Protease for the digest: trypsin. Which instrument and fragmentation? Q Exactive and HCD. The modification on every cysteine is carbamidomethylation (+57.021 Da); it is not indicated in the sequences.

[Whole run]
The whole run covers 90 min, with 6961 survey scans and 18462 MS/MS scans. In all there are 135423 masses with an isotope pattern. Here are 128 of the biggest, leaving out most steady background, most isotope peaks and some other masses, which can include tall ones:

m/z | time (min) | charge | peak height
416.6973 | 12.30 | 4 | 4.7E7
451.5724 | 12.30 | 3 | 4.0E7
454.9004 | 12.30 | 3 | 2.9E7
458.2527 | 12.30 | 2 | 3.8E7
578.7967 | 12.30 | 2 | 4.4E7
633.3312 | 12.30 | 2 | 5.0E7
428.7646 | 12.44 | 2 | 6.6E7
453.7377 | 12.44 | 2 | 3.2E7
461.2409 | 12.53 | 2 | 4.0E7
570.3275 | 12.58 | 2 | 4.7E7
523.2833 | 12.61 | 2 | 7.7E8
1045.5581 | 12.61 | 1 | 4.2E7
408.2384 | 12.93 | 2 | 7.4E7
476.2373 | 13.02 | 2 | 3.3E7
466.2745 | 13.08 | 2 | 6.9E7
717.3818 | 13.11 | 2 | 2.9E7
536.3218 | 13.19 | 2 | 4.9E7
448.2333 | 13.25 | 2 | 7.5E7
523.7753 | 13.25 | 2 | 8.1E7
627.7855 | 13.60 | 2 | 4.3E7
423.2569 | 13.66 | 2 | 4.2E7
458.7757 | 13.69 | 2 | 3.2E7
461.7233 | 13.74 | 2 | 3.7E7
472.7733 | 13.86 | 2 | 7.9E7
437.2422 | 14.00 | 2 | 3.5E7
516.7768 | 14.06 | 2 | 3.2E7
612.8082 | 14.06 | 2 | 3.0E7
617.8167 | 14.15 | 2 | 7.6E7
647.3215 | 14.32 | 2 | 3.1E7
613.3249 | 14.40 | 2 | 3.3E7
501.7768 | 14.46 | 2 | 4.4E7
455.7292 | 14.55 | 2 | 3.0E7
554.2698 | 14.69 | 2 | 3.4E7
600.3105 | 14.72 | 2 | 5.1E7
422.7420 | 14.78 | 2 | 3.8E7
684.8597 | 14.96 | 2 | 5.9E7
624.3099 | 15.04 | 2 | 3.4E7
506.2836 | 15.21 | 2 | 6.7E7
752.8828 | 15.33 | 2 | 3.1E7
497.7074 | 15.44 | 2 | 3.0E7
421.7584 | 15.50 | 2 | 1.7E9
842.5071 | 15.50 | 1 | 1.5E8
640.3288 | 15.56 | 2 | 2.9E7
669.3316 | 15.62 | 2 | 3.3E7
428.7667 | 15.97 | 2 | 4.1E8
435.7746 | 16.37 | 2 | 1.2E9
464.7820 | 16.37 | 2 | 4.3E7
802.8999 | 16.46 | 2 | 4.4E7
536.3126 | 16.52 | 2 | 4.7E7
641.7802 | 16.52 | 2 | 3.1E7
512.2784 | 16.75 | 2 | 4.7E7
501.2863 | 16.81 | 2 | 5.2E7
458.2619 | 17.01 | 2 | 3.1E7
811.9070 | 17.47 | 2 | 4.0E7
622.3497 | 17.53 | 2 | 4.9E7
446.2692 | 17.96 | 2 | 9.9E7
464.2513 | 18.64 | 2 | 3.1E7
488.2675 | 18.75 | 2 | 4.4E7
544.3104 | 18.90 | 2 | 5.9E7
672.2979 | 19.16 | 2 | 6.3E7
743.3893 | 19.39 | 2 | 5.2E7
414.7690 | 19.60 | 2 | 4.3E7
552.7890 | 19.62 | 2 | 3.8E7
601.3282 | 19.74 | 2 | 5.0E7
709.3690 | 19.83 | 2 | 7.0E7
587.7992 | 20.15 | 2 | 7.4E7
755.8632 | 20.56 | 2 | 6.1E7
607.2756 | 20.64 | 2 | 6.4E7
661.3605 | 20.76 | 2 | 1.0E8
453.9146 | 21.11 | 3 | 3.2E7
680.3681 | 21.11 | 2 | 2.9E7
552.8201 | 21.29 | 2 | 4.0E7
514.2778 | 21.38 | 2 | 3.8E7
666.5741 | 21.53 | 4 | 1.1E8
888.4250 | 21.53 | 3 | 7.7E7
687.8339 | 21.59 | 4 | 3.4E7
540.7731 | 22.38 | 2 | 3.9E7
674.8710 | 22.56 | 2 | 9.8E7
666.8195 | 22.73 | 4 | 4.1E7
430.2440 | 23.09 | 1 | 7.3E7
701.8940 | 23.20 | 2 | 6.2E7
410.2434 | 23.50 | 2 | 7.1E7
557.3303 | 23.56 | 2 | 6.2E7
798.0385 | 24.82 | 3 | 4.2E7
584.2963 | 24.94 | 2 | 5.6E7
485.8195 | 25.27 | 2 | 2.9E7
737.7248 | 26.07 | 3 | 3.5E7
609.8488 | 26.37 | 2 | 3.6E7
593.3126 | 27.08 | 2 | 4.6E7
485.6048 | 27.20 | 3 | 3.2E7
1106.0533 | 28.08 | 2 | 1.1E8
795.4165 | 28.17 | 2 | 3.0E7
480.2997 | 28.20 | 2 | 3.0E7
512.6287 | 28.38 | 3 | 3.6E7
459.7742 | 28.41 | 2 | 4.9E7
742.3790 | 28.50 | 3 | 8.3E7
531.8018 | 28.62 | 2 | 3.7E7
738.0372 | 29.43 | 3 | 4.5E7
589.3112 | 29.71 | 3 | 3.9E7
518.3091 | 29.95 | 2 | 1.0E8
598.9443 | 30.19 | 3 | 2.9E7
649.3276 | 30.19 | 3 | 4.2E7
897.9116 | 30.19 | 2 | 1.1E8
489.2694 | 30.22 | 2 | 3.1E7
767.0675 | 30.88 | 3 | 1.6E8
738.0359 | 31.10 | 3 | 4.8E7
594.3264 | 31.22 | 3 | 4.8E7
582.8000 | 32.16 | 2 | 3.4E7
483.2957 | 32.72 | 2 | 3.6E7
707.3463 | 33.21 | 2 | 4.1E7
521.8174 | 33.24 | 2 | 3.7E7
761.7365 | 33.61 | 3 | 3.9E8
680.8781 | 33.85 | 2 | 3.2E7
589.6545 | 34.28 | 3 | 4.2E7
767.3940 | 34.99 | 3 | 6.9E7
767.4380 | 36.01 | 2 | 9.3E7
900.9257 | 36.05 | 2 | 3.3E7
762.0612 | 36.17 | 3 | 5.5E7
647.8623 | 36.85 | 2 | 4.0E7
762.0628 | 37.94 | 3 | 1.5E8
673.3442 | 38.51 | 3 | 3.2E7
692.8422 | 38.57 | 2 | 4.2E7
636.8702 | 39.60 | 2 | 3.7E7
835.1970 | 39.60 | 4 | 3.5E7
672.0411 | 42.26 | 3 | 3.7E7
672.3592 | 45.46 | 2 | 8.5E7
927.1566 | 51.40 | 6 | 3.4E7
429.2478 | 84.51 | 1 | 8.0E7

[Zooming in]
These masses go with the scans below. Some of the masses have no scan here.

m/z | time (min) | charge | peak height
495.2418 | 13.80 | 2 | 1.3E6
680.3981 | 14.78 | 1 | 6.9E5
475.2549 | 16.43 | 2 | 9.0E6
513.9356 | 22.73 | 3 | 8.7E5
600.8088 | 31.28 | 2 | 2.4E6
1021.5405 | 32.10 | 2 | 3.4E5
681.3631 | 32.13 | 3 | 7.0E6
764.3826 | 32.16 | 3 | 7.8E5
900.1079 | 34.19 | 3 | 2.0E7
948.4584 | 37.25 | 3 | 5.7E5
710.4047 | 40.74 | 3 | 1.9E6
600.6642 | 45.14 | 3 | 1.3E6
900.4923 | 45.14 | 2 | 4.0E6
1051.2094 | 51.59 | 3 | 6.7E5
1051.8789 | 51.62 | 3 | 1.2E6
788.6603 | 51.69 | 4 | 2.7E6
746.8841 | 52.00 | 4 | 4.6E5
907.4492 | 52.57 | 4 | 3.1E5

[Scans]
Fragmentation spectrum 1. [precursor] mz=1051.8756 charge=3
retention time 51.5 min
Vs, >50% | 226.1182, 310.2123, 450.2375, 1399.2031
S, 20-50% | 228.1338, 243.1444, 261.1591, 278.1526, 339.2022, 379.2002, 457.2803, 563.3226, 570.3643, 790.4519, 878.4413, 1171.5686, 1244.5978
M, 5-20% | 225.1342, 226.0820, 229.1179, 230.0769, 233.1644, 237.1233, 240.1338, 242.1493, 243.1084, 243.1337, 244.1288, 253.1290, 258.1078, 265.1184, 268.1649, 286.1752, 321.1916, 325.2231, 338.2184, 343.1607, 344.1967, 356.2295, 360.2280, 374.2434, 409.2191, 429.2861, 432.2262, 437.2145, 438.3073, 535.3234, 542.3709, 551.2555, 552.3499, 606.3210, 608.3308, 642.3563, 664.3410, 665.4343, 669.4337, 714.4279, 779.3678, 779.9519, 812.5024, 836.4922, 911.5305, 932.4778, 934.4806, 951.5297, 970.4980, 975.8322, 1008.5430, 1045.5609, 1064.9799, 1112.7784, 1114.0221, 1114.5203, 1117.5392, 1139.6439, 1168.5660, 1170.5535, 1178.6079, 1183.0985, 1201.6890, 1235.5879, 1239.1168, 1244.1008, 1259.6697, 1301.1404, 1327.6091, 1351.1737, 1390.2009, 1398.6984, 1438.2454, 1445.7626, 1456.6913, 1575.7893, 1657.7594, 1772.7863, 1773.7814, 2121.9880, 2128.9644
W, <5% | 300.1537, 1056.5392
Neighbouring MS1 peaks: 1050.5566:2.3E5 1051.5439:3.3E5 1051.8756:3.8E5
Candidate peptides:
1) LNKPVIFLVN(+0.98)QLDSDKCDFDNLIATMK via the M+1 peak (70%)
2) LNKPVIFLVNQ(+0.98)LDSDKCDFDNLIATMK via the M+1 peak (20%)
Peak labels for the first candidate: b2 = 228.13, b5-NH3(2+) = 268.16, y2 = 278.15, internal-IAT = 286.18, internal-PVI = 310.21, internal-KPV = 325.22, b3-H2O = 338.22, b3-NH3 = 339.20, internal-VN(+0.98)Q = 343.16, b3 = 356.23, internal-VIF = 360.23, internal-IFL = 374.24, y3 = 379.20, y4-H2O = 432.23, internal-KPVI = 438.31, y4 = 450.24, internal-PVIF = 457.28, b5-NH3 = 535.32, b5 = 552.35, y5 = 563.32, internal-PVIFL = 570.36, b6 = 665.43, internal-PVIFLV = 669.43, y7 = 790.45, b7 = 812.50, y25(3+) = 975.83, y18(2+) = 1064.98, y19(2+) = 1114.52, y21-H2O(2+) = 1235.59, b21(2+) = 1239.12, y21(2+) = 1244.60, y22(2+) = 1301.14, y11 = 1327.61, y24-H2O(2+) = 1390.20, y24(2+) = 1399.20, b25(2+) = 1438.25, y14 = 1657.76, y15 = 1772.79, y15 iso1 = 1773.78, y18 = 2128.96

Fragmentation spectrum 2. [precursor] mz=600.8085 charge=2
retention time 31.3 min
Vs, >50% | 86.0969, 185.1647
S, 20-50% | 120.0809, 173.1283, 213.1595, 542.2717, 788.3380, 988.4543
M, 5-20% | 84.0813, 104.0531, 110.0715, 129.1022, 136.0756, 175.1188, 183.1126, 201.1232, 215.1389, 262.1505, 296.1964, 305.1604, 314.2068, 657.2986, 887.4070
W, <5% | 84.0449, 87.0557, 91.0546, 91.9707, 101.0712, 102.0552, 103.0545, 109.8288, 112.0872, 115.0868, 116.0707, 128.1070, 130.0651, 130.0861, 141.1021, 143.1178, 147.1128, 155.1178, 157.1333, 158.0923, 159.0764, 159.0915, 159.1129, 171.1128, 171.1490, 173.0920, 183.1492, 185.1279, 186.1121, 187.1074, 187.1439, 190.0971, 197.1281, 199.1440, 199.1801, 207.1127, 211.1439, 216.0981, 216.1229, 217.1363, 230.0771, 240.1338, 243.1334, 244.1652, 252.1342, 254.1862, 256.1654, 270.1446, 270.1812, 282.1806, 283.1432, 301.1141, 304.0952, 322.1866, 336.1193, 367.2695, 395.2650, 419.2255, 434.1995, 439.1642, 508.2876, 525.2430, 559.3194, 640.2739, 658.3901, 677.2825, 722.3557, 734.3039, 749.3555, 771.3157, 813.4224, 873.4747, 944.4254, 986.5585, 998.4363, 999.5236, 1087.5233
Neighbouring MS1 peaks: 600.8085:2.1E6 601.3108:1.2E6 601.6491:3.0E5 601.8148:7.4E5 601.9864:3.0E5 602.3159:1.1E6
Candidate peptides:
1) LVTVMDGYFR (99%)
Peak labels: L/I immonium = 86.10, M immonium = 104.05, R-NH3 immonium = 112.09, F immonium = 120.08, Y immonium = 136.08, y1-NH3 = 158.09, internal-VT-CO = 173.13, y1 = 175.12, internal-VT-H2O = 183.11, a2 = 185.16, internal-VT = 201.12, b2 = 213.16, b3-H2O = 296.20, internal-MDG = 304.10, y2-NH3 = 305.16, b3 = 314.21, y2 = 322.19, internal-DGY = 336.12, b4-H2O = 395.27, y4-NH3 = 525.24, y4 = 542.27, y5-NH3 = 640.27, y5 = 657.30, y6-NH3 = 771.32, y6 = 788.34, y7 = 887.41, y8 = 988.45, y9 = 1087.52

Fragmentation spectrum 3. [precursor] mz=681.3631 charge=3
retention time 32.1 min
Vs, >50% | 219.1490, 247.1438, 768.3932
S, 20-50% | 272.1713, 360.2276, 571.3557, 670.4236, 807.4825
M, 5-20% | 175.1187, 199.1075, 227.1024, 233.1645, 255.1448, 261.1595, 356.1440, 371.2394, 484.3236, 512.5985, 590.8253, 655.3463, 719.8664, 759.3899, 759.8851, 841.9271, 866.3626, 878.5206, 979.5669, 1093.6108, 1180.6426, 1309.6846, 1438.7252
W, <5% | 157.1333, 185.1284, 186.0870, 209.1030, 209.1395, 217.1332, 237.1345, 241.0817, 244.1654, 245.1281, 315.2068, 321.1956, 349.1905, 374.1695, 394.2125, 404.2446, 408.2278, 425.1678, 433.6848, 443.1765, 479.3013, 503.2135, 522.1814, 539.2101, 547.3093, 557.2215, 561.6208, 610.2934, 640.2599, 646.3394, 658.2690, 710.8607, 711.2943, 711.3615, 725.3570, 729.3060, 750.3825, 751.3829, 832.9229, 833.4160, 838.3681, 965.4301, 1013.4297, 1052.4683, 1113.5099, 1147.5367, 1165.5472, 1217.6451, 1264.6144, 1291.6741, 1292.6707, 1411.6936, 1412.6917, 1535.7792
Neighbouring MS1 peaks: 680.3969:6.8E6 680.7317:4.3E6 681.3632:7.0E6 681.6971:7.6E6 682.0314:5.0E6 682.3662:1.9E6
Candidate peptides:
1) VFIFPEESNTAHVSLVPR (99%)
Peak labels: y1 = 175.12, internal-PE-CO = 199.11, internal-AH = 209.10, internal-HV-CO = 209.14, internal-FP-CO = 217.13, a2 = 219.15, internal-PE = 227.10, internal-FI-CO = 233.16, internal-HV = 237.13, internal-FP = 245.13, b2 = 247.14, y2-NH3 = 255.14, internal-FI = 261.16, y2 = 272.17, internal-PEE = 356.14, b3 = 360.23, y3 = 371.24, internal-FPE = 374.17, y7(2+) = 404.24, internal-FIF = 408.23, internal-PEES = 443.18, y4 = 484.32, internal-FPEE = 503.21, y10(2+) = 547.31, internal-PEESN = 557.22, y15(3+) = 561.62, y5 = 571.36, y11(2+) = 590.83, y12-H2O(2+) = 646.34, y12(2+) = 655.35, internal-PEESNT = 658.27, y6 = 670.42, y13-H2O(2+) = 710.86, y13-H2O(2+) iso1 = 711.36, y13(2+) = 719.87, y14-H2O(2+) = 759.39, y14-NH3(2+) = 759.89, y14(2+) = 768.39, y7 = 807.48, y15-H2O(2+) = 832.92, y15-NH3(2+) = 833.42, y15(2+) = 841.93, y8 = 878.52, y9 = 979.57, y10 = 1093.61, b10-NH3 = 1147.54, y11 = 1180.64, y12-H2O = 1291.67, y12-H2O iso1 = 1292.67, y12 = 1309.68, y13 = 1438.73, y14 = 1535.78

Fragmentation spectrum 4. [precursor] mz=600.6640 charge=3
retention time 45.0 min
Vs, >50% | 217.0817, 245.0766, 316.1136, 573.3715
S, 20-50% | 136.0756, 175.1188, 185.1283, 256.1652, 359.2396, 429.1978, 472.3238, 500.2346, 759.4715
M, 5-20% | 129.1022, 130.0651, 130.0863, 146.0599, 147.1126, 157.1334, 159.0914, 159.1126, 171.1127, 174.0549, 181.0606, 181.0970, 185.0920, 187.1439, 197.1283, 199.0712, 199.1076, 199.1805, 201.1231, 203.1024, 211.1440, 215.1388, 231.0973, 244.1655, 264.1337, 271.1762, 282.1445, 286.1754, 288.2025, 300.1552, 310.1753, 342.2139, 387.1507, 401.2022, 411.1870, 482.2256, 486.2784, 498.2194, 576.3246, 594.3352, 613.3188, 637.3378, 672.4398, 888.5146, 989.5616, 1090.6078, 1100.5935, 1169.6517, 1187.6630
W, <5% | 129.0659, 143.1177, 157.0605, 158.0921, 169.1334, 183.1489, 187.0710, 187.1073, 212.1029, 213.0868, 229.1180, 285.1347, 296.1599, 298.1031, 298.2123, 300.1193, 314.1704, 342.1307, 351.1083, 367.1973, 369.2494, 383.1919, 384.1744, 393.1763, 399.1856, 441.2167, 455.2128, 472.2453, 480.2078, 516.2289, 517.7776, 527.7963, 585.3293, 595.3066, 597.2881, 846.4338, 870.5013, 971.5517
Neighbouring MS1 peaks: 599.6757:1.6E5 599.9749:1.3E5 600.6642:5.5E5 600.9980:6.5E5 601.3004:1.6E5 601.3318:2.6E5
Candidate peptides:
1) DEALALPTTESVTIALR (99%)
Peak labels: internal-AL-CO = 157.13, y1-NH3 = 158.09, internal-SV-CO = 159.11, internal-PT-CO = 171.11, y1 = 175.12, internal-PT-H2O = 181.10, internal-LP-CO = 183.15, internal-TT-H2O = 185.09, internal-AL = 185.13, internal-SV = 187.11, internal-TI-CO = 187.14, internal-TI-H2O = 197.13, internal-PT = 199.11, internal-VT = 201.12, internal-TT = 203.10, internal-LP = 211.14, internal-TE-H2O = 213.09, internal-TI = 215.14, a2 = 217.08, internal-TE = 231.10, b2 = 245.08, internal-ALA = 256.17, y2-NH3 = 271.18, internal-PTT-H2O = 282.14, internal-TIA = 286.18, y2 = 288.20, internal-EAL-H2O = 296.16, b3-H2O = 298.10, internal-LAL = 298.21, internal-PTT = 300.16, internal-EAL = 314.17, b3 = 316.11, y3-NH3 = 342.21, y3 = 359.24, internal-ALAL = 369.25, a4 = 401.20, b4-H2O = 411.19, b4 = 429.20, y4 = 472.32, b5-H2O = 482.23, y9-H2O(2+) = 486.28, b5 = 500.23, internal-PTTES = 516.23, y5 = 573.37, y11-H2O(2+) = 585.33, y11(2+) = 594.34, b6-H2O = 595.31, b6 = 613.32, y6 = 672.44, y7 = 759.47, y8-H2O = 870.50, y8 = 888.51, y9-H2O = 971.55, y9 = 989.56, y10 = 1090.61, y11-H2O = 1169.65, y11 = 1187.66

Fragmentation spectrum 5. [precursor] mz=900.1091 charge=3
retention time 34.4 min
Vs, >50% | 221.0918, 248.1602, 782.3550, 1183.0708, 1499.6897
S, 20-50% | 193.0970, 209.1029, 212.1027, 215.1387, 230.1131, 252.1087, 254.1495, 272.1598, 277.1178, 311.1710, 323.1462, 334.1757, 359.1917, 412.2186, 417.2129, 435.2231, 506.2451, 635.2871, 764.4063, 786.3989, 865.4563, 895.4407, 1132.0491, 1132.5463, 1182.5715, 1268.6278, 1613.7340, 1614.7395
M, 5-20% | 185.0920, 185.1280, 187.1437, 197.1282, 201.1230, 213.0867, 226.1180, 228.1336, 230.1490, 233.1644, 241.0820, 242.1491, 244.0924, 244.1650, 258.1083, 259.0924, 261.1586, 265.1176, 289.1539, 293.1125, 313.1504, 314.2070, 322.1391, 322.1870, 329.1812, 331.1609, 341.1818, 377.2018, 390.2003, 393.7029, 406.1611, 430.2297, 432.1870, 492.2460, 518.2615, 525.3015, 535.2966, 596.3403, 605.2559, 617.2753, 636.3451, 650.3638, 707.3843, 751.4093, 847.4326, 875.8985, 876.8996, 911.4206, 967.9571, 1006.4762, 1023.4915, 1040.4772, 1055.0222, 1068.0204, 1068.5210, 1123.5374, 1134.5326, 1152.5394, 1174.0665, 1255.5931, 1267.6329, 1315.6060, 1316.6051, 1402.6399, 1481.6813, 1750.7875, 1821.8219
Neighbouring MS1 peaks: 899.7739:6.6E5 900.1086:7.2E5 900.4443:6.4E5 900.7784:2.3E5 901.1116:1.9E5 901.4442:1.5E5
Candidate peptides:
1) YGITGATVIAHNPSYEQLFEEETK via the M+1 peak (90%)
Peak labels: internal-PS = 185.09, internal-IA = 185.13, internal-IT-CO = 187.14, a2 = 193.10, internal-IT-H2O = 197.13, internal-TV = 201.12, internal-AH = 209.10, internal-NP = 212.10, internal-IT = 215.14, b2 = 221.09, internal-TGA = 230.11, y2-H2O = 230.15, internal-LF-CO = 233.16, internal-EE-H2O = 241.08, internal-QL = 242.15, y2 = 248.16, internal-HN = 252.11, internal-GIT-H2O = 254.15, internal-EQ = 258.11, internal-EE = 259.09, internal-LF = 261.16, internal-YE-CO = 265.12, internal-GIT = 272.16, internal-FE = 277.12, internal-YE = 293.11, internal-TVI = 314.21, internal-IAH = 322.19, internal-AHN = 323.15, internal-GITG = 329.18, internal-TGAT = 331.16, b3 = 334.18, y3-H2O = 359.19, y3 = 377.20, internal-LFE = 390.20, internal-FEE = 406.16, b4-H2O = 417.21, b4 = 435.22, b5 = 492.25, y4 = 506.25, internal-EQLF = 518.26, internal-PSYEQ = 605.26, y5-H2O = 617.28, y5 = 635.29, y6 = 782.36, y14(2+) = 875.90, y7 = 895.44, y15(2+) = 911.42, y16(2+) = 967.96, y8-NH3 = 1006.48, y8 = 1023.49, y18(2+) = 1068.02, y18(2+) iso1 = 1068.52, y20-NH3(2+) = 1123.54, y20(2+) = 1132.05, y20(2+) iso1 = 1132.55, y9-H2O = 1134.53, y9 = 1152.54, y21-NH3(2+) = 1174.07, y21(2+) = 1182.57, y21(2+) iso1 = 1183.07, y23(2+) = 1267.63, y10 = 1315.61, y10 iso1 = 1316.61, y11 = 1402.64, y12-H2O = 1481.68, y12 = 1499.69, y13 = 1613.73, y13 iso1 = 1614.74, y14 = 1750.79, y15 = 1821.82

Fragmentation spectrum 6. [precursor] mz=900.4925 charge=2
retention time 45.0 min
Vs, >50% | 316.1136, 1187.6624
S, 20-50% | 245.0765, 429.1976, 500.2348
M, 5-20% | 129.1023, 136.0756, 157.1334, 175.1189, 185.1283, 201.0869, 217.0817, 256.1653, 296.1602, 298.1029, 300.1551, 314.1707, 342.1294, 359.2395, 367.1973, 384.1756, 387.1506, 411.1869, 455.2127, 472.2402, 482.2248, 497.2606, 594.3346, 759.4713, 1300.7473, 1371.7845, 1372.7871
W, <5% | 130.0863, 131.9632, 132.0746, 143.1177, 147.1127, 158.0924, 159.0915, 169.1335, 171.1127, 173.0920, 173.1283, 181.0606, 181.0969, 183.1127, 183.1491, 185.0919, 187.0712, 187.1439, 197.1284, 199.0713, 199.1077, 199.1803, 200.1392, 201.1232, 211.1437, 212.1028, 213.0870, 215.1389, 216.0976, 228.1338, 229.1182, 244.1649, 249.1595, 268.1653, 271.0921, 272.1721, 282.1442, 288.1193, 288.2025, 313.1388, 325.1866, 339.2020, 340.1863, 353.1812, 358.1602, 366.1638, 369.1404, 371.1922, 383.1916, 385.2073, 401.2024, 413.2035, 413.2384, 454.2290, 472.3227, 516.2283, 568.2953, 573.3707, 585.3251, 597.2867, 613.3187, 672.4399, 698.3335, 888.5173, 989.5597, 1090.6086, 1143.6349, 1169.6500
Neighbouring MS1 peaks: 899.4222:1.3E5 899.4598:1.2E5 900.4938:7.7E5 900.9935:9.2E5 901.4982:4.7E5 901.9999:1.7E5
The same neutral mass as scan 4, at another charge and at about the same time. Recurring here: scan 4's y5, y6, y7, y8, y9, y10, y11 and y11(2+).
Candidate peptides:
1) DEALALPTTESVTIALR (99%)
Peak labels: internal-AL-CO = 157.13, y1-NH3 = 158.09, internal-PT-CO = 171.11, internal-EA-CO = 173.09, internal-VT-CO = 173.13, y1 = 175.12, internal-PT-H2O = 181.10, internal-VT-H2O = 183.11, internal-LP-CO = 183.15, internal-AL = 185.13, internal-TI-CO = 187.14, internal-TI-H2O = 197.13, internal-PT = 199.11, internal-EA = 201.09, internal-VT = 201.12, internal-LP = 211.14, internal-TI = 215.14, a2 = 217.08, b2 = 245.08, internal-ALA = 256.17, internal-PTT-H2O = 282.14, a3 = 288.12, y2 = 288.20, internal-EAL-H2O = 296.16, b3-H2O = 298.10, internal-PTT = 300.16, internal-EAL = 314.17, b3 = 316.11, y3 = 359.24, internal-EALA = 385.21, a4 = 401.20, b4-H2O = 411.19, internal-LPTT = 413.24, b4 = 429.20, a5 = 472.24, y4 = 472.32, b5-H2O = 482.22, b5 = 500.23, internal-PTTES = 516.23, y5 = 573.37, y11-H2O(2+) = 585.33, y11(2+) = 594.33, b6 = 613.32, y6 = 672.44, y7 = 759.47, y8 = 888.52, y9 = 989.56, y10 = 1090.61, y11-H2O = 1169.65, y11 = 1187.66, y12 = 1300.75, y13 = 1371.78, y13 iso1 = 1372.79

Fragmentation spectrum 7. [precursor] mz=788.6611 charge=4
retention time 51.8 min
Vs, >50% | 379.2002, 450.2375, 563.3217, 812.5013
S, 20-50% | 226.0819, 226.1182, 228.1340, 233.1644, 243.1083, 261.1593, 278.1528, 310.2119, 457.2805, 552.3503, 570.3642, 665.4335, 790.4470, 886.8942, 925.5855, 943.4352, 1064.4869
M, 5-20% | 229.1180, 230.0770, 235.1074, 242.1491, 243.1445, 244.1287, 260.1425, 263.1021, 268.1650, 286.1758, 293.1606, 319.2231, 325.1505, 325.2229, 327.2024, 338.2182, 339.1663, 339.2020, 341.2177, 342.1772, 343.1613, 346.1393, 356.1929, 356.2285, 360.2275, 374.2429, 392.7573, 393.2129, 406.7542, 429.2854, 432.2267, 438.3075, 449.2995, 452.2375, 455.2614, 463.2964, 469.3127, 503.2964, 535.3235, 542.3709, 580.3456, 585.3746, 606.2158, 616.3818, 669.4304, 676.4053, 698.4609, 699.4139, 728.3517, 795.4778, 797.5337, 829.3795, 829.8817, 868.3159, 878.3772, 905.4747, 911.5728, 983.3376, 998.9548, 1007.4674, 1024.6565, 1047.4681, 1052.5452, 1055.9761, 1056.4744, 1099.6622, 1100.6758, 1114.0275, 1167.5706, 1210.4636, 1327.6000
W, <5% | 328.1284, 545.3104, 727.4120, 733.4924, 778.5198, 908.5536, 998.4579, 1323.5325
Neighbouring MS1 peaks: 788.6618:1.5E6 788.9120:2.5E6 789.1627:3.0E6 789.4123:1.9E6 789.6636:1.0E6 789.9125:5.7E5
Candidate peptides:
1) LNKPVIFLVNQLDSDKCDFDNLIATMK (99%)
Peak labels: b2 = 228.13, internal-LD = 229.12, internal-DN = 230.08, internal-IF-CO = 233.16, internal-DF-CO = 235.11, internal-QL = 242.15, internal-NQ = 243.11, internal-NK = 243.14, internal-DK = 244.13, y2-H2O = 260.14, internal-IF = 261.16, internal-DF = 263.10, b5-NH3(2+) = 268.17, y2 = 278.15, internal-IAT = 286.18, internal-PVI = 310.21, internal-KPV = 325.22, internal-LVN = 327.20, b3-H2O = 338.22, b3-NH3 = 339.20, internal-NLI = 341.22, internal-VNQ = 342.18, internal-DNL = 343.16, internal-NQL = 356.19, b3 = 356.23, internal-VIF = 360.23, internal-IFL = 374.24, y3 = 379.20, b7(2+) = 406.75, y4-H2O = 432.23, internal-KPVI = 438.31, y4 = 450.24, internal-LVNQ = 455.26, internal-PVIF = 457.28, b8(2+) = 463.30, b5-NH3 = 535.32, y5-H2O = 545.31, b5 = 552.35, y5 = 563.32, internal-PVIFL = 570.36, b6 = 665.43, internal-PVIFLV = 669.43, y6 = 676.41, y12(2+) = 728.35, y7 = 790.45, b7-NH3 = 795.48, b7 = 812.50, y14(2+) = 829.38, y14(2+) iso1 = 829.88, y15-NH3(2+) = 878.38, y15(2+) = 886.89, y8 = 905.47, b8-NH3 = 908.55, b8 = 925.59, y16(2+) = 943.44, y17-H2O(2+) = 998.46, y17-NH3(2+) = 998.95, y17(2+) = 1007.47, b9 = 1024.66, y9 = 1052.55, y18-NH3(2+) = 1055.98, y18-NH3(2+) iso1 = 1056.47, y18(2+) = 1064.49, y19(2+) = 1114.03, y10 = 1167.57, y11 = 1327.60

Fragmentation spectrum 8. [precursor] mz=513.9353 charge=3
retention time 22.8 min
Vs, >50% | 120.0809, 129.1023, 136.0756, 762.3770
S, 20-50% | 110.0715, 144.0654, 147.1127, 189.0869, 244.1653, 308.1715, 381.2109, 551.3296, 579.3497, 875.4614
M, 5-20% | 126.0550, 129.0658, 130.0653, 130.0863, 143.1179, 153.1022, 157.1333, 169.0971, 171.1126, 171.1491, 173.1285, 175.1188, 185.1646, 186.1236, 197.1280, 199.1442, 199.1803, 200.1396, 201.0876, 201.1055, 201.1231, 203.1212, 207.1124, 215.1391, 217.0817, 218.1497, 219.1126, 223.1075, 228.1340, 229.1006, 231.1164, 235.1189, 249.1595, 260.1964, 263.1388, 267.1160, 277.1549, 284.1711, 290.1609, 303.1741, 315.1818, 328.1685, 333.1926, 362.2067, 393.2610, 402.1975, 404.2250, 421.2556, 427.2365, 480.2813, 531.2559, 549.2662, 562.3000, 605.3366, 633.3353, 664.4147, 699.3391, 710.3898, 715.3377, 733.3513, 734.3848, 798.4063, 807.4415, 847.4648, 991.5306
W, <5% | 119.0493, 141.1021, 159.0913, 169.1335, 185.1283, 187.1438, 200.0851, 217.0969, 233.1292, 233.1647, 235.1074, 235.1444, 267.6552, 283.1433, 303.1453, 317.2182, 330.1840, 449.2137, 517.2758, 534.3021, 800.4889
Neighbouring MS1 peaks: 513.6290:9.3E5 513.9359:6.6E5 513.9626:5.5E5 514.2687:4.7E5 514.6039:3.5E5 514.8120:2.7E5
Candidate peptides:
1) DTGKFPSPMVVYAK (99%)
Peak labels: F immonium = 120.08, y1-H2O = 129.10, y1-NH3 = 130.09, Y immonium = 136.08, y1 = 147.11, a2 = 189.09, y2-H2O = 200.14, y2-NH3 = 201.12, b2 = 217.08, y2 = 218.15, internal-PMV = 328.17, internal-MVV = 330.18, internal-GKF = 333.19, internal-VVY = 362.21, y3 = 381.21, b4 = 402.20, y7(2+) = 404.23, internal-PMVV = 427.24, y4 = 480.28, b5-H2O = 531.26, b5 = 549.27, y5 = 579.35, y6 = 710.39, b7-H2O = 715.34, b7 = 733.35, y7 = 807.44, y9 = 991.53
Probable co-eluting peptide: YRELAELIGLHPK [z=3] - y2 = 244.17, b3 = 449.21, y5 = 551.33, b4 = 562.30, b5 = 633.34, y6 = 664.41, b6 = 762.38, b7 = 875.46

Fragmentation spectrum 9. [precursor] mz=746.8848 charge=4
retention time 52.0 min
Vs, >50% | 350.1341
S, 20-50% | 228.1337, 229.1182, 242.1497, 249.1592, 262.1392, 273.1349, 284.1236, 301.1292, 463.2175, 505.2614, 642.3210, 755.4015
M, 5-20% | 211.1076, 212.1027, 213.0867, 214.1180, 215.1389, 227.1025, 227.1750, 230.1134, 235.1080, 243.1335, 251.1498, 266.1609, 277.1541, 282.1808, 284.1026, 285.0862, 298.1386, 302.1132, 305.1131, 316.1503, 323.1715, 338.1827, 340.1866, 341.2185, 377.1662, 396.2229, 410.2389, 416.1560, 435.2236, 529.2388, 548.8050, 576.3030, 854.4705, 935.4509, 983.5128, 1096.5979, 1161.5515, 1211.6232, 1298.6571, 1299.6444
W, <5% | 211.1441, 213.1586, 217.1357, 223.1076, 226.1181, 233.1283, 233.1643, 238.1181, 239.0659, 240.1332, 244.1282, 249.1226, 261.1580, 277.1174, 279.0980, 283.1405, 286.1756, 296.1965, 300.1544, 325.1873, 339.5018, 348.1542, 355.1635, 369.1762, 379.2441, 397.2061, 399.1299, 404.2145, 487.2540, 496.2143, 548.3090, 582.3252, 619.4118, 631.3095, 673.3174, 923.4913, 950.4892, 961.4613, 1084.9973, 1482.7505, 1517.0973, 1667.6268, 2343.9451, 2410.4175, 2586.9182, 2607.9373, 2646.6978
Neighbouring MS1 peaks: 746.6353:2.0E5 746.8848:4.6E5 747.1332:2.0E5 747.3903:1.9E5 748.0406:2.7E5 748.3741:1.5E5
Candidate peptides:
1) GEYIINWDPALQTALSDIEVIHKDDK via the M+1 peak (95%)
Peak labels: y2-H2O = 244.13, y2 = 262.14, internal-PAL = 282.18, internal-DPA = 284.12, internal-TAL = 286.18, internal-LSD-H2O = 298.14, internal-LSD = 316.15, internal-IIN = 341.22, b3 = 350.13, y3 = 377.17, internal-IHK = 379.24, internal-DPAL = 397.21, internal-PALQ = 410.24, internal-NWD = 416.16, a4 = 435.22, b4 = 463.22, y4-H2O = 487.25, internal-HKDD = 496.21, y4 = 505.26, internal-INWD = 529.24, a5 = 548.31, y9(2+) = 548.81, b5 = 576.30, internal-PALQTA = 582.33, y5 = 642.32, b6-NH3 = 673.32, y6 = 755.40, y7 = 854.47, y8 = 983.51, y9 = 1096.60, y10 = 1211.62, y11 = 1298.66

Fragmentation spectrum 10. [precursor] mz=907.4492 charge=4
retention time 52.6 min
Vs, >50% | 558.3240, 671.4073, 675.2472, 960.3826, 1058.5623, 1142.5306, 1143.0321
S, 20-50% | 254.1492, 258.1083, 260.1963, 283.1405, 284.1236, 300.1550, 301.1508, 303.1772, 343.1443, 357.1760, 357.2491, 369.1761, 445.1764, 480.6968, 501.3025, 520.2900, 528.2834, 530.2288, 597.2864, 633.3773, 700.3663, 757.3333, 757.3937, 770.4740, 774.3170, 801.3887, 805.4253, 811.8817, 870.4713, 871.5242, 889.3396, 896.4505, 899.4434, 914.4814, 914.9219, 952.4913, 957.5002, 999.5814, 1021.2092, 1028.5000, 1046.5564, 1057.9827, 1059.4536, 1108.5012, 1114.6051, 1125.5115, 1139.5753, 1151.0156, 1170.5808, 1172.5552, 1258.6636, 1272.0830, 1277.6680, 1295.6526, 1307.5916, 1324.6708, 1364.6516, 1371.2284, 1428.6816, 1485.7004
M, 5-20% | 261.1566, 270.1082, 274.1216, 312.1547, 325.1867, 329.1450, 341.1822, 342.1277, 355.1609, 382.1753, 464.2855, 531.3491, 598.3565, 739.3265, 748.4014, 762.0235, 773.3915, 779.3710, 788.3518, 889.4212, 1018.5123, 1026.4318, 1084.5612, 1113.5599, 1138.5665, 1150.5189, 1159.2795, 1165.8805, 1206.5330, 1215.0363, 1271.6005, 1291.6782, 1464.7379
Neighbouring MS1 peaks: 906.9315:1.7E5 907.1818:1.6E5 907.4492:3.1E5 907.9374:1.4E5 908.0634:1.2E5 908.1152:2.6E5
Candidate peptides:
1) AASAACLGVLAEQVPNMICASADLSNSDKTDGFLK via the M+2 peak (55%)
2) none of these (45%)
Peak labels: y2 = 260.20, b4-H2O = 283.14, b4 = 301.15, y4 = 464.29, y11-H2O(2+) = 597.29, y21(3+) = 762.02, a9 = 773.39, b9 = 801.39, b10 = 914.48, y17(2+) = 914.92, y21(2+) = 1142.53, y21(2+) iso1 = 1143.03, y12 = 1324.67

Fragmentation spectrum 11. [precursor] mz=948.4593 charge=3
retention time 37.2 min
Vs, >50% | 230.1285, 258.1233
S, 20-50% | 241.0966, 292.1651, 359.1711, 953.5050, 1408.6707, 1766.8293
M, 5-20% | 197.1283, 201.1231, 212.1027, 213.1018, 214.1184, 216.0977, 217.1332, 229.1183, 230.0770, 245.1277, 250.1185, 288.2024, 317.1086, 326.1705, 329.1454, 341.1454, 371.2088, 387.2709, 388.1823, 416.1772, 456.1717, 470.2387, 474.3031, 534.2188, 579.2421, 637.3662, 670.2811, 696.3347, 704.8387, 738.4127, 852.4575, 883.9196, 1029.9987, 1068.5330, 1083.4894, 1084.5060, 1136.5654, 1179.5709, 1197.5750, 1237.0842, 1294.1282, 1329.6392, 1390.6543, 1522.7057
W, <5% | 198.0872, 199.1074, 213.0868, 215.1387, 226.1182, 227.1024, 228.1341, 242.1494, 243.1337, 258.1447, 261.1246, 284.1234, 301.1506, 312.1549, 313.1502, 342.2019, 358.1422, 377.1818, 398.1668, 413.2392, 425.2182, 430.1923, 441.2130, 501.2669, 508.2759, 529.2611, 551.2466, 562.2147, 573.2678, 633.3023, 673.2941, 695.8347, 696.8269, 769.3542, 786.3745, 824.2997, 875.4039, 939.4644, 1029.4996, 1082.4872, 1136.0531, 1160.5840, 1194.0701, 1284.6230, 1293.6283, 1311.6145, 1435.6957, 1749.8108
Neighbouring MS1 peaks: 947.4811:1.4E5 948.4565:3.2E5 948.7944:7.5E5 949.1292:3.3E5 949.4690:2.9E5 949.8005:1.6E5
Candidate peptides: unidentified

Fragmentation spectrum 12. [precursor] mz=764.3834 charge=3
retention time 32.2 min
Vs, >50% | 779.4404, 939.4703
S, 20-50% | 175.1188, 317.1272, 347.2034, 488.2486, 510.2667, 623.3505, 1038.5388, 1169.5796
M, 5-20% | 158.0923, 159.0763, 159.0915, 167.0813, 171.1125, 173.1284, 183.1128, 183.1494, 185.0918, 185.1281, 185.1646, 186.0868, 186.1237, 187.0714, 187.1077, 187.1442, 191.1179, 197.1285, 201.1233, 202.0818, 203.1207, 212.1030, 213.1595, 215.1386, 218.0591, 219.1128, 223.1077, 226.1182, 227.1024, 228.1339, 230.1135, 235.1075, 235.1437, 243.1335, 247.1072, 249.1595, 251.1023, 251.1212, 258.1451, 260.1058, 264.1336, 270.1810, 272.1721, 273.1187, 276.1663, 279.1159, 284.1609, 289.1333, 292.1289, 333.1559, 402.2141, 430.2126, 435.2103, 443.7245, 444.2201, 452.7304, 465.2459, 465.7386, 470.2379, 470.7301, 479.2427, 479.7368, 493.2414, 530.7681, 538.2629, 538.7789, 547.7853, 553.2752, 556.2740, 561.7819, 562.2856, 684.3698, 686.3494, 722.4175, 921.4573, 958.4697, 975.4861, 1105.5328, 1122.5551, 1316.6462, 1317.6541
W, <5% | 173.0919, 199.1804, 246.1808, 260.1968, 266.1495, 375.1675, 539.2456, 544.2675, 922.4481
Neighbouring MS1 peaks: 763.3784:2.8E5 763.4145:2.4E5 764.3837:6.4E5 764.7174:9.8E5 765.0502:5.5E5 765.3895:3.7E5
Candidate peptides:
1) QYKPSVSNAFMVCGVLYATR (99%)
Peak labels: y1-NH3 = 158.09, internal-PS-H2O = 167.08, internal-AT = 173.09, y1 = 175.12, internal-PS = 185.09, internal-VL-CO = 185.16, internal-NA = 186.09, internal-SV = 187.11, internal-AF-CO = 191.12, internal-SN = 202.08, internal-VL = 213.16, internal-CG = 218.06, internal-AF = 219.11, internal-YA = 235.11, internal-FM-CO = 251.12, internal-VC = 260.11, a2 = 264.13, internal-PSV-H2O = 266.15, internal-GVL = 270.18, internal-SNA = 273.12, y2 = 276.17, internal-FM = 279.12, internal-PSV = 284.16, b2 = 292.13, internal-VCG = 317.13, internal-NAF = 333.16, y3 = 347.20, b3-H2O = 402.21, internal-CGVL = 430.21, b8-H2O(2+) = 443.72, b8-NH3(2+) = 444.22, b8(2+) = 452.73, y8(2+) = 470.24, b9-H2O(2+) = 479.24, b9-NH3(2+) = 479.74, b9(2+) = 488.25, y4-NH3 = 493.24, y4 = 510.27, internal-PSVSNA = 556.27, b10(2+) = 561.78, y5 = 623.35, b6-NH3 = 686.35, y6 = 722.42, y7 = 779.44, y8-H2O = 921.46, y8-NH3 = 922.45, y8 = 939.47, b9-NH3 = 958.47, b9 = 975.49, y9 = 1038.54, b10-NH3 = 1105.53, b10 = 1122.56, y10 = 1169.58, y11 = 1316.65, y11 iso1 = 1317.65

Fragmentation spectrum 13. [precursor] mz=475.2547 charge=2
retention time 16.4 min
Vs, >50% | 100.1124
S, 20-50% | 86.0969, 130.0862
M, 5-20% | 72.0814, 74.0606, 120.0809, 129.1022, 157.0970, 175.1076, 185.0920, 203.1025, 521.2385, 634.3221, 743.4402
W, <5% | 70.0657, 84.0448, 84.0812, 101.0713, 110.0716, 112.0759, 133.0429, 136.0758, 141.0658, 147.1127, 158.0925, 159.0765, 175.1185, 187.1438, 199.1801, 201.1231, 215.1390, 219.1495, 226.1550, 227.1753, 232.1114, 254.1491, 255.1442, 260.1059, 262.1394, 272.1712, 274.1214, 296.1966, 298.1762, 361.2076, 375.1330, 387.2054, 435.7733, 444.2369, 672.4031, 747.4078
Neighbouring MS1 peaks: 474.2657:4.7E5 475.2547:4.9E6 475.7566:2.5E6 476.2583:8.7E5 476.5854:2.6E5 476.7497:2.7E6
Candidate peptides: not identified

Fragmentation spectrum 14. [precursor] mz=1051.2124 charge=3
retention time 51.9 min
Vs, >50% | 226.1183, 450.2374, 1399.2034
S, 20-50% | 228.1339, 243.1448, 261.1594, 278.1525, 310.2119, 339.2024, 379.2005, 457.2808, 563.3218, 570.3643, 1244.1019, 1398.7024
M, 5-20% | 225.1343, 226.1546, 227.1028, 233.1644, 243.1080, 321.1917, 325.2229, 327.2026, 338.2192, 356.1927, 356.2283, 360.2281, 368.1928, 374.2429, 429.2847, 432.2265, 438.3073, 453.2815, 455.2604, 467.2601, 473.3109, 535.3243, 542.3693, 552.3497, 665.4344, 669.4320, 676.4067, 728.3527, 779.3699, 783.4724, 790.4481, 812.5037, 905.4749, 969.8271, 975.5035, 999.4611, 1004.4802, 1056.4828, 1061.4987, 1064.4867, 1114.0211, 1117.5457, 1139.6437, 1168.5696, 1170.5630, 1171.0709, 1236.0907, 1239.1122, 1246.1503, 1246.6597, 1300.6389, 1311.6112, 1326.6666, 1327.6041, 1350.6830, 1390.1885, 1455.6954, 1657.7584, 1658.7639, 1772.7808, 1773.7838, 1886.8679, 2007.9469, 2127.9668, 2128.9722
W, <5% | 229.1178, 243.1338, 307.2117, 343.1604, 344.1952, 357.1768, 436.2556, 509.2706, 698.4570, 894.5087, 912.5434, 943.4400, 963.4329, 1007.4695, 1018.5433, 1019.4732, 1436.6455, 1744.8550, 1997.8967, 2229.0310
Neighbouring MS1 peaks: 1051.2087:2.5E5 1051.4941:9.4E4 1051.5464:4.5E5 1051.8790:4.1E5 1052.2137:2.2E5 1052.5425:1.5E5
The same neutral mass as scan 7, in a different charge state and at about the same time. Recurring here: that scan's y7, y8, y11, y12(2+), y16(2+), y17(2+), y18(2+) and y19(2+).
Candidate peptides:
1) LNKPVIFLVNQLDSDKCDFDNLIATMK (99%)
Peak labels: b2 = 228.13, y2 = 278.15, internal-PVI = 310.21, internal-KPV = 325.22, internal-LVN = 327.20, b3-H2O = 338.22, b3-NH3 = 339.20, internal-DNL = 343.16, internal-NQL = 356.19, b3 = 356.23, internal-QLD = 357.18, internal-VIF = 360.23, internal-IFL = 374.24, y3 = 379.20, y4-H2O = 432.23, b4-NH3 = 436.26, internal-KPVI = 438.31, y4 = 450.24, b4 = 453.28, internal-LVNQ = 455.26, internal-PVIF = 457.28, internal-VIFL = 473.31, b5-NH3 = 535.32, b5 = 552.35, y5 = 563.32, internal-PVIFL = 570.36, b6 = 665.43, internal-PVIFLV = 669.43, y6 = 676.41, y12(2+) = 728.35, y7 = 790.45, b7 = 812.50, y8 = 905.47, y16(2+) = 943.44, y25(3+) = 975.50, y17(2+) = 1007.47, y18(2+) = 1064.49, y19(2+) = 1114.02, y20(2+) = 1170.56, y20(2+) iso1 = 1171.07, y21(2+) = 1244.10, y22(2+) = 1300.64, y11 = 1327.60, y24-NH3(2+) = 1390.19, y24(2+) = 1398.70, y24(2+) iso1 = 1399.20, y12 = 1455.70, y14 = 1657.76, y14 iso1 = 1658.76, y15 = 1772.78, y15 iso1 = 1773.78, y18 = 2127.97, y18 iso1 = 2128.97

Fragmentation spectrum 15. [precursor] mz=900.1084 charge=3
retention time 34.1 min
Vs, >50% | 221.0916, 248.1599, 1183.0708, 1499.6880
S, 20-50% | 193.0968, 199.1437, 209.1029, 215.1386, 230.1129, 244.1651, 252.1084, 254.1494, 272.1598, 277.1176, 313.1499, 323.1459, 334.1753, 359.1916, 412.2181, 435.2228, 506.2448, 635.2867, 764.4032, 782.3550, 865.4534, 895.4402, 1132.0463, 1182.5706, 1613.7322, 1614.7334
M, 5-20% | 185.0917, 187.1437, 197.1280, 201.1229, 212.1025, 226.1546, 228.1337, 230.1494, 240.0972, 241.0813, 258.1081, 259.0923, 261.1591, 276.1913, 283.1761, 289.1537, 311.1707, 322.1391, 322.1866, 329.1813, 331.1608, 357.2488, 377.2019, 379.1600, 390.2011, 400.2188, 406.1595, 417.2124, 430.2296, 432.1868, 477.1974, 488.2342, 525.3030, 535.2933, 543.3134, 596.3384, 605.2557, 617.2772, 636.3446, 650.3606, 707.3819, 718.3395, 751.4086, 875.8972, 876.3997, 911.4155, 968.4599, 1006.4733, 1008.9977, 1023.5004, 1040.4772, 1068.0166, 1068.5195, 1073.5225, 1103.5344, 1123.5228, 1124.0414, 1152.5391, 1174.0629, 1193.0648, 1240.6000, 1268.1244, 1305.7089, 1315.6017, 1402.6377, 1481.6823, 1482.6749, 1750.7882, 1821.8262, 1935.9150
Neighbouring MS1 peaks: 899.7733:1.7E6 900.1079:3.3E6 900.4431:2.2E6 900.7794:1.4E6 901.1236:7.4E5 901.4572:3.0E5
Candidate peptides:
1) YGITGATVIAHNPSYEQLFEEETK via the M+1 peak (90%)
Peak labels: internal-PS = 185.09, internal-IT-CO = 187.14, a2 = 193.10, internal-IT-H2O = 197.13, internal-TV = 201.12, internal-AH = 209.10, internal-NP = 212.10, internal-IT = 215.14, b2 = 221.09, internal-TGA = 230.11, y2-H2O = 230.15, internal-EQ-H2O = 240.10, internal-EE-H2O = 241.08, y2 = 248.16, internal-HN = 252.11, internal-GIT-H2O = 254.15, internal-EQ = 258.11, internal-EE = 259.09, internal-LF = 261.16, internal-GIT = 272.16, internal-FE = 277.12, internal-IAH = 322.19, internal-AHN = 323.15, internal-GITG = 329.18, internal-TGAT = 331.16, b3 = 334.18, y3-H2O = 359.19, y3 = 377.20, internal-LFE = 390.20, internal-FEE = 406.16, b4-H2O = 417.21, b4 = 435.22, internal-PSYE = 477.20, y4-H2O = 488.23, y4 = 506.24, internal-PSYEQ = 605.26, y5-H2O = 617.28, y5 = 635.29, internal-PSYEQL = 718.34, y6 = 782.36, y14(2+) = 875.90, y14(2+) iso1 = 876.40, y7 = 895.44, y15(2+) = 911.42, y8-NH3 = 1006.47, y8 = 1023.50, y18(2+) = 1068.02, y18(2+) iso1 = 1068.52, y19(2+) = 1103.53, y20-NH3(2+) = 1123.52, y20(2+) = 1132.05, y9 = 1152.54, y21-NH3(2+) = 1174.06, y21(2+) = 1182.57, y21(2+) iso1 = 1183.07, y10 = 1315.60, y11 = 1402.64, y12-H2O = 1481.68, y12-H2O iso1 = 1482.67, y12 = 1499.69, y13 = 1613.73, y13 iso1 = 1614.73, y14 = 1750.79, y15 = 1821.83

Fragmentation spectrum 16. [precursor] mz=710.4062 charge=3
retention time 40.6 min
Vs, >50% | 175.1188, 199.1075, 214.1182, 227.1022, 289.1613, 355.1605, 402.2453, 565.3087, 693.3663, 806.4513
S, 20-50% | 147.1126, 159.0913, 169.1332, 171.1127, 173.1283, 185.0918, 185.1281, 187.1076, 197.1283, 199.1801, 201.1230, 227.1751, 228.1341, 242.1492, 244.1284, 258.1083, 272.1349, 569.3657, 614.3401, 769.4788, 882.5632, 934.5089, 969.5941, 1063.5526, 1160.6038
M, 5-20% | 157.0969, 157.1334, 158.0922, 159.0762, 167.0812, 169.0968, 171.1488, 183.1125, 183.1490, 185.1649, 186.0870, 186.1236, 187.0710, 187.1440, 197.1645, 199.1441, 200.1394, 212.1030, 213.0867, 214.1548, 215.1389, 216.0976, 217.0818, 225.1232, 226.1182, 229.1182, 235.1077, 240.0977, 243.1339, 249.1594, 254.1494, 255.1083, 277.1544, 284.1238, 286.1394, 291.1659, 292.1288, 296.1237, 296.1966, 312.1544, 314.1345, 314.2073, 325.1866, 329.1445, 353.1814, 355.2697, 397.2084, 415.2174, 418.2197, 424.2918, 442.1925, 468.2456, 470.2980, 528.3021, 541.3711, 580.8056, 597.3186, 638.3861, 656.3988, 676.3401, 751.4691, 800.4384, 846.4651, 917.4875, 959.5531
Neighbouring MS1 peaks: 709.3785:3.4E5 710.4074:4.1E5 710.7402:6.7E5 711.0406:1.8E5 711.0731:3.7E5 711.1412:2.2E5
Candidate peptides:
1) KLIDVSLLSPEQLQYLNR (99%)
Peak labels: y1-NH3 = 158.09, b3-H2O(2+) = 169.13, y1 = 175.12, y2-NH3 = 272.13, y2 = 289.16, internal-SPE-H2O = 296.12, internal-SLL-H2O = 296.20, internal-SPE = 314.13, internal-SLL = 314.21, internal-PEQ = 355.16, b3 = 355.27, y3 = 402.25, internal-IDVS = 415.22, internal-SPEQ = 442.19, internal-PEQL = 468.25, b4 = 470.30, a5 = 541.37, y4 = 565.31, b5 = 569.37, y9(2+) = 580.81, b6-H2O = 638.39, b6 = 656.40, y5-NH3 = 676.34, y5 = 693.37, b7-H2O = 751.47, b7 = 769.48, y6 = 806.45, b8 = 882.56, y7-NH3 = 917.49, y7 = 934.51, b9 = 969.59, y8 = 1063.55, y9 = 1160.60

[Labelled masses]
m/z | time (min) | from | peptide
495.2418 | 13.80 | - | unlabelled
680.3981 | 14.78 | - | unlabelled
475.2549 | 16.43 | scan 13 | unlabelled
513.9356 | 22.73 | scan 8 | DTGKFPSPMVVYAK
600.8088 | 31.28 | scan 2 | LVTVMDGYFR
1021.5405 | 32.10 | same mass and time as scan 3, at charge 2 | VFIFPEESNTAHVSLVPR
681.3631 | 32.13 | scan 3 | VFIFPEESNTAHVSLVPR
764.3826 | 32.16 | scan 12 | QYKPSVSNAFMVCGVLYATR
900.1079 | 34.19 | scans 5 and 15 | YGITGATVIAHNPSYEQLFEEETK via the M+1 peak
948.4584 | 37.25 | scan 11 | unlabelled
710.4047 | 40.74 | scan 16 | KLIDVSLLSPEQLQYLNR
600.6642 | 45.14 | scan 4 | DEALALPTTESVTIALR
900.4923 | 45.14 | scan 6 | DEALALPTTESVTIALR
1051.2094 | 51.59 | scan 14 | LNKPVIFLVNQLDSDKCDFDNLIATMK
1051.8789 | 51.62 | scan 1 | LNKPVIFLVN(+0.98)QLDSDKCDFDNLIATMK via the M+1 peak (uncertain)
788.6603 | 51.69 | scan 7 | LNKPVIFLVNQLDSDKCDFDNLIATMK
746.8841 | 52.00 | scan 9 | GEYIINWDPALQTALSDIEVIHKDDK via the M+1 peak
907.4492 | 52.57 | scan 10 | AASAACLGVLAEQVPNMICASADLSNSDKTDGFLK via the M+2 peak (uncertain)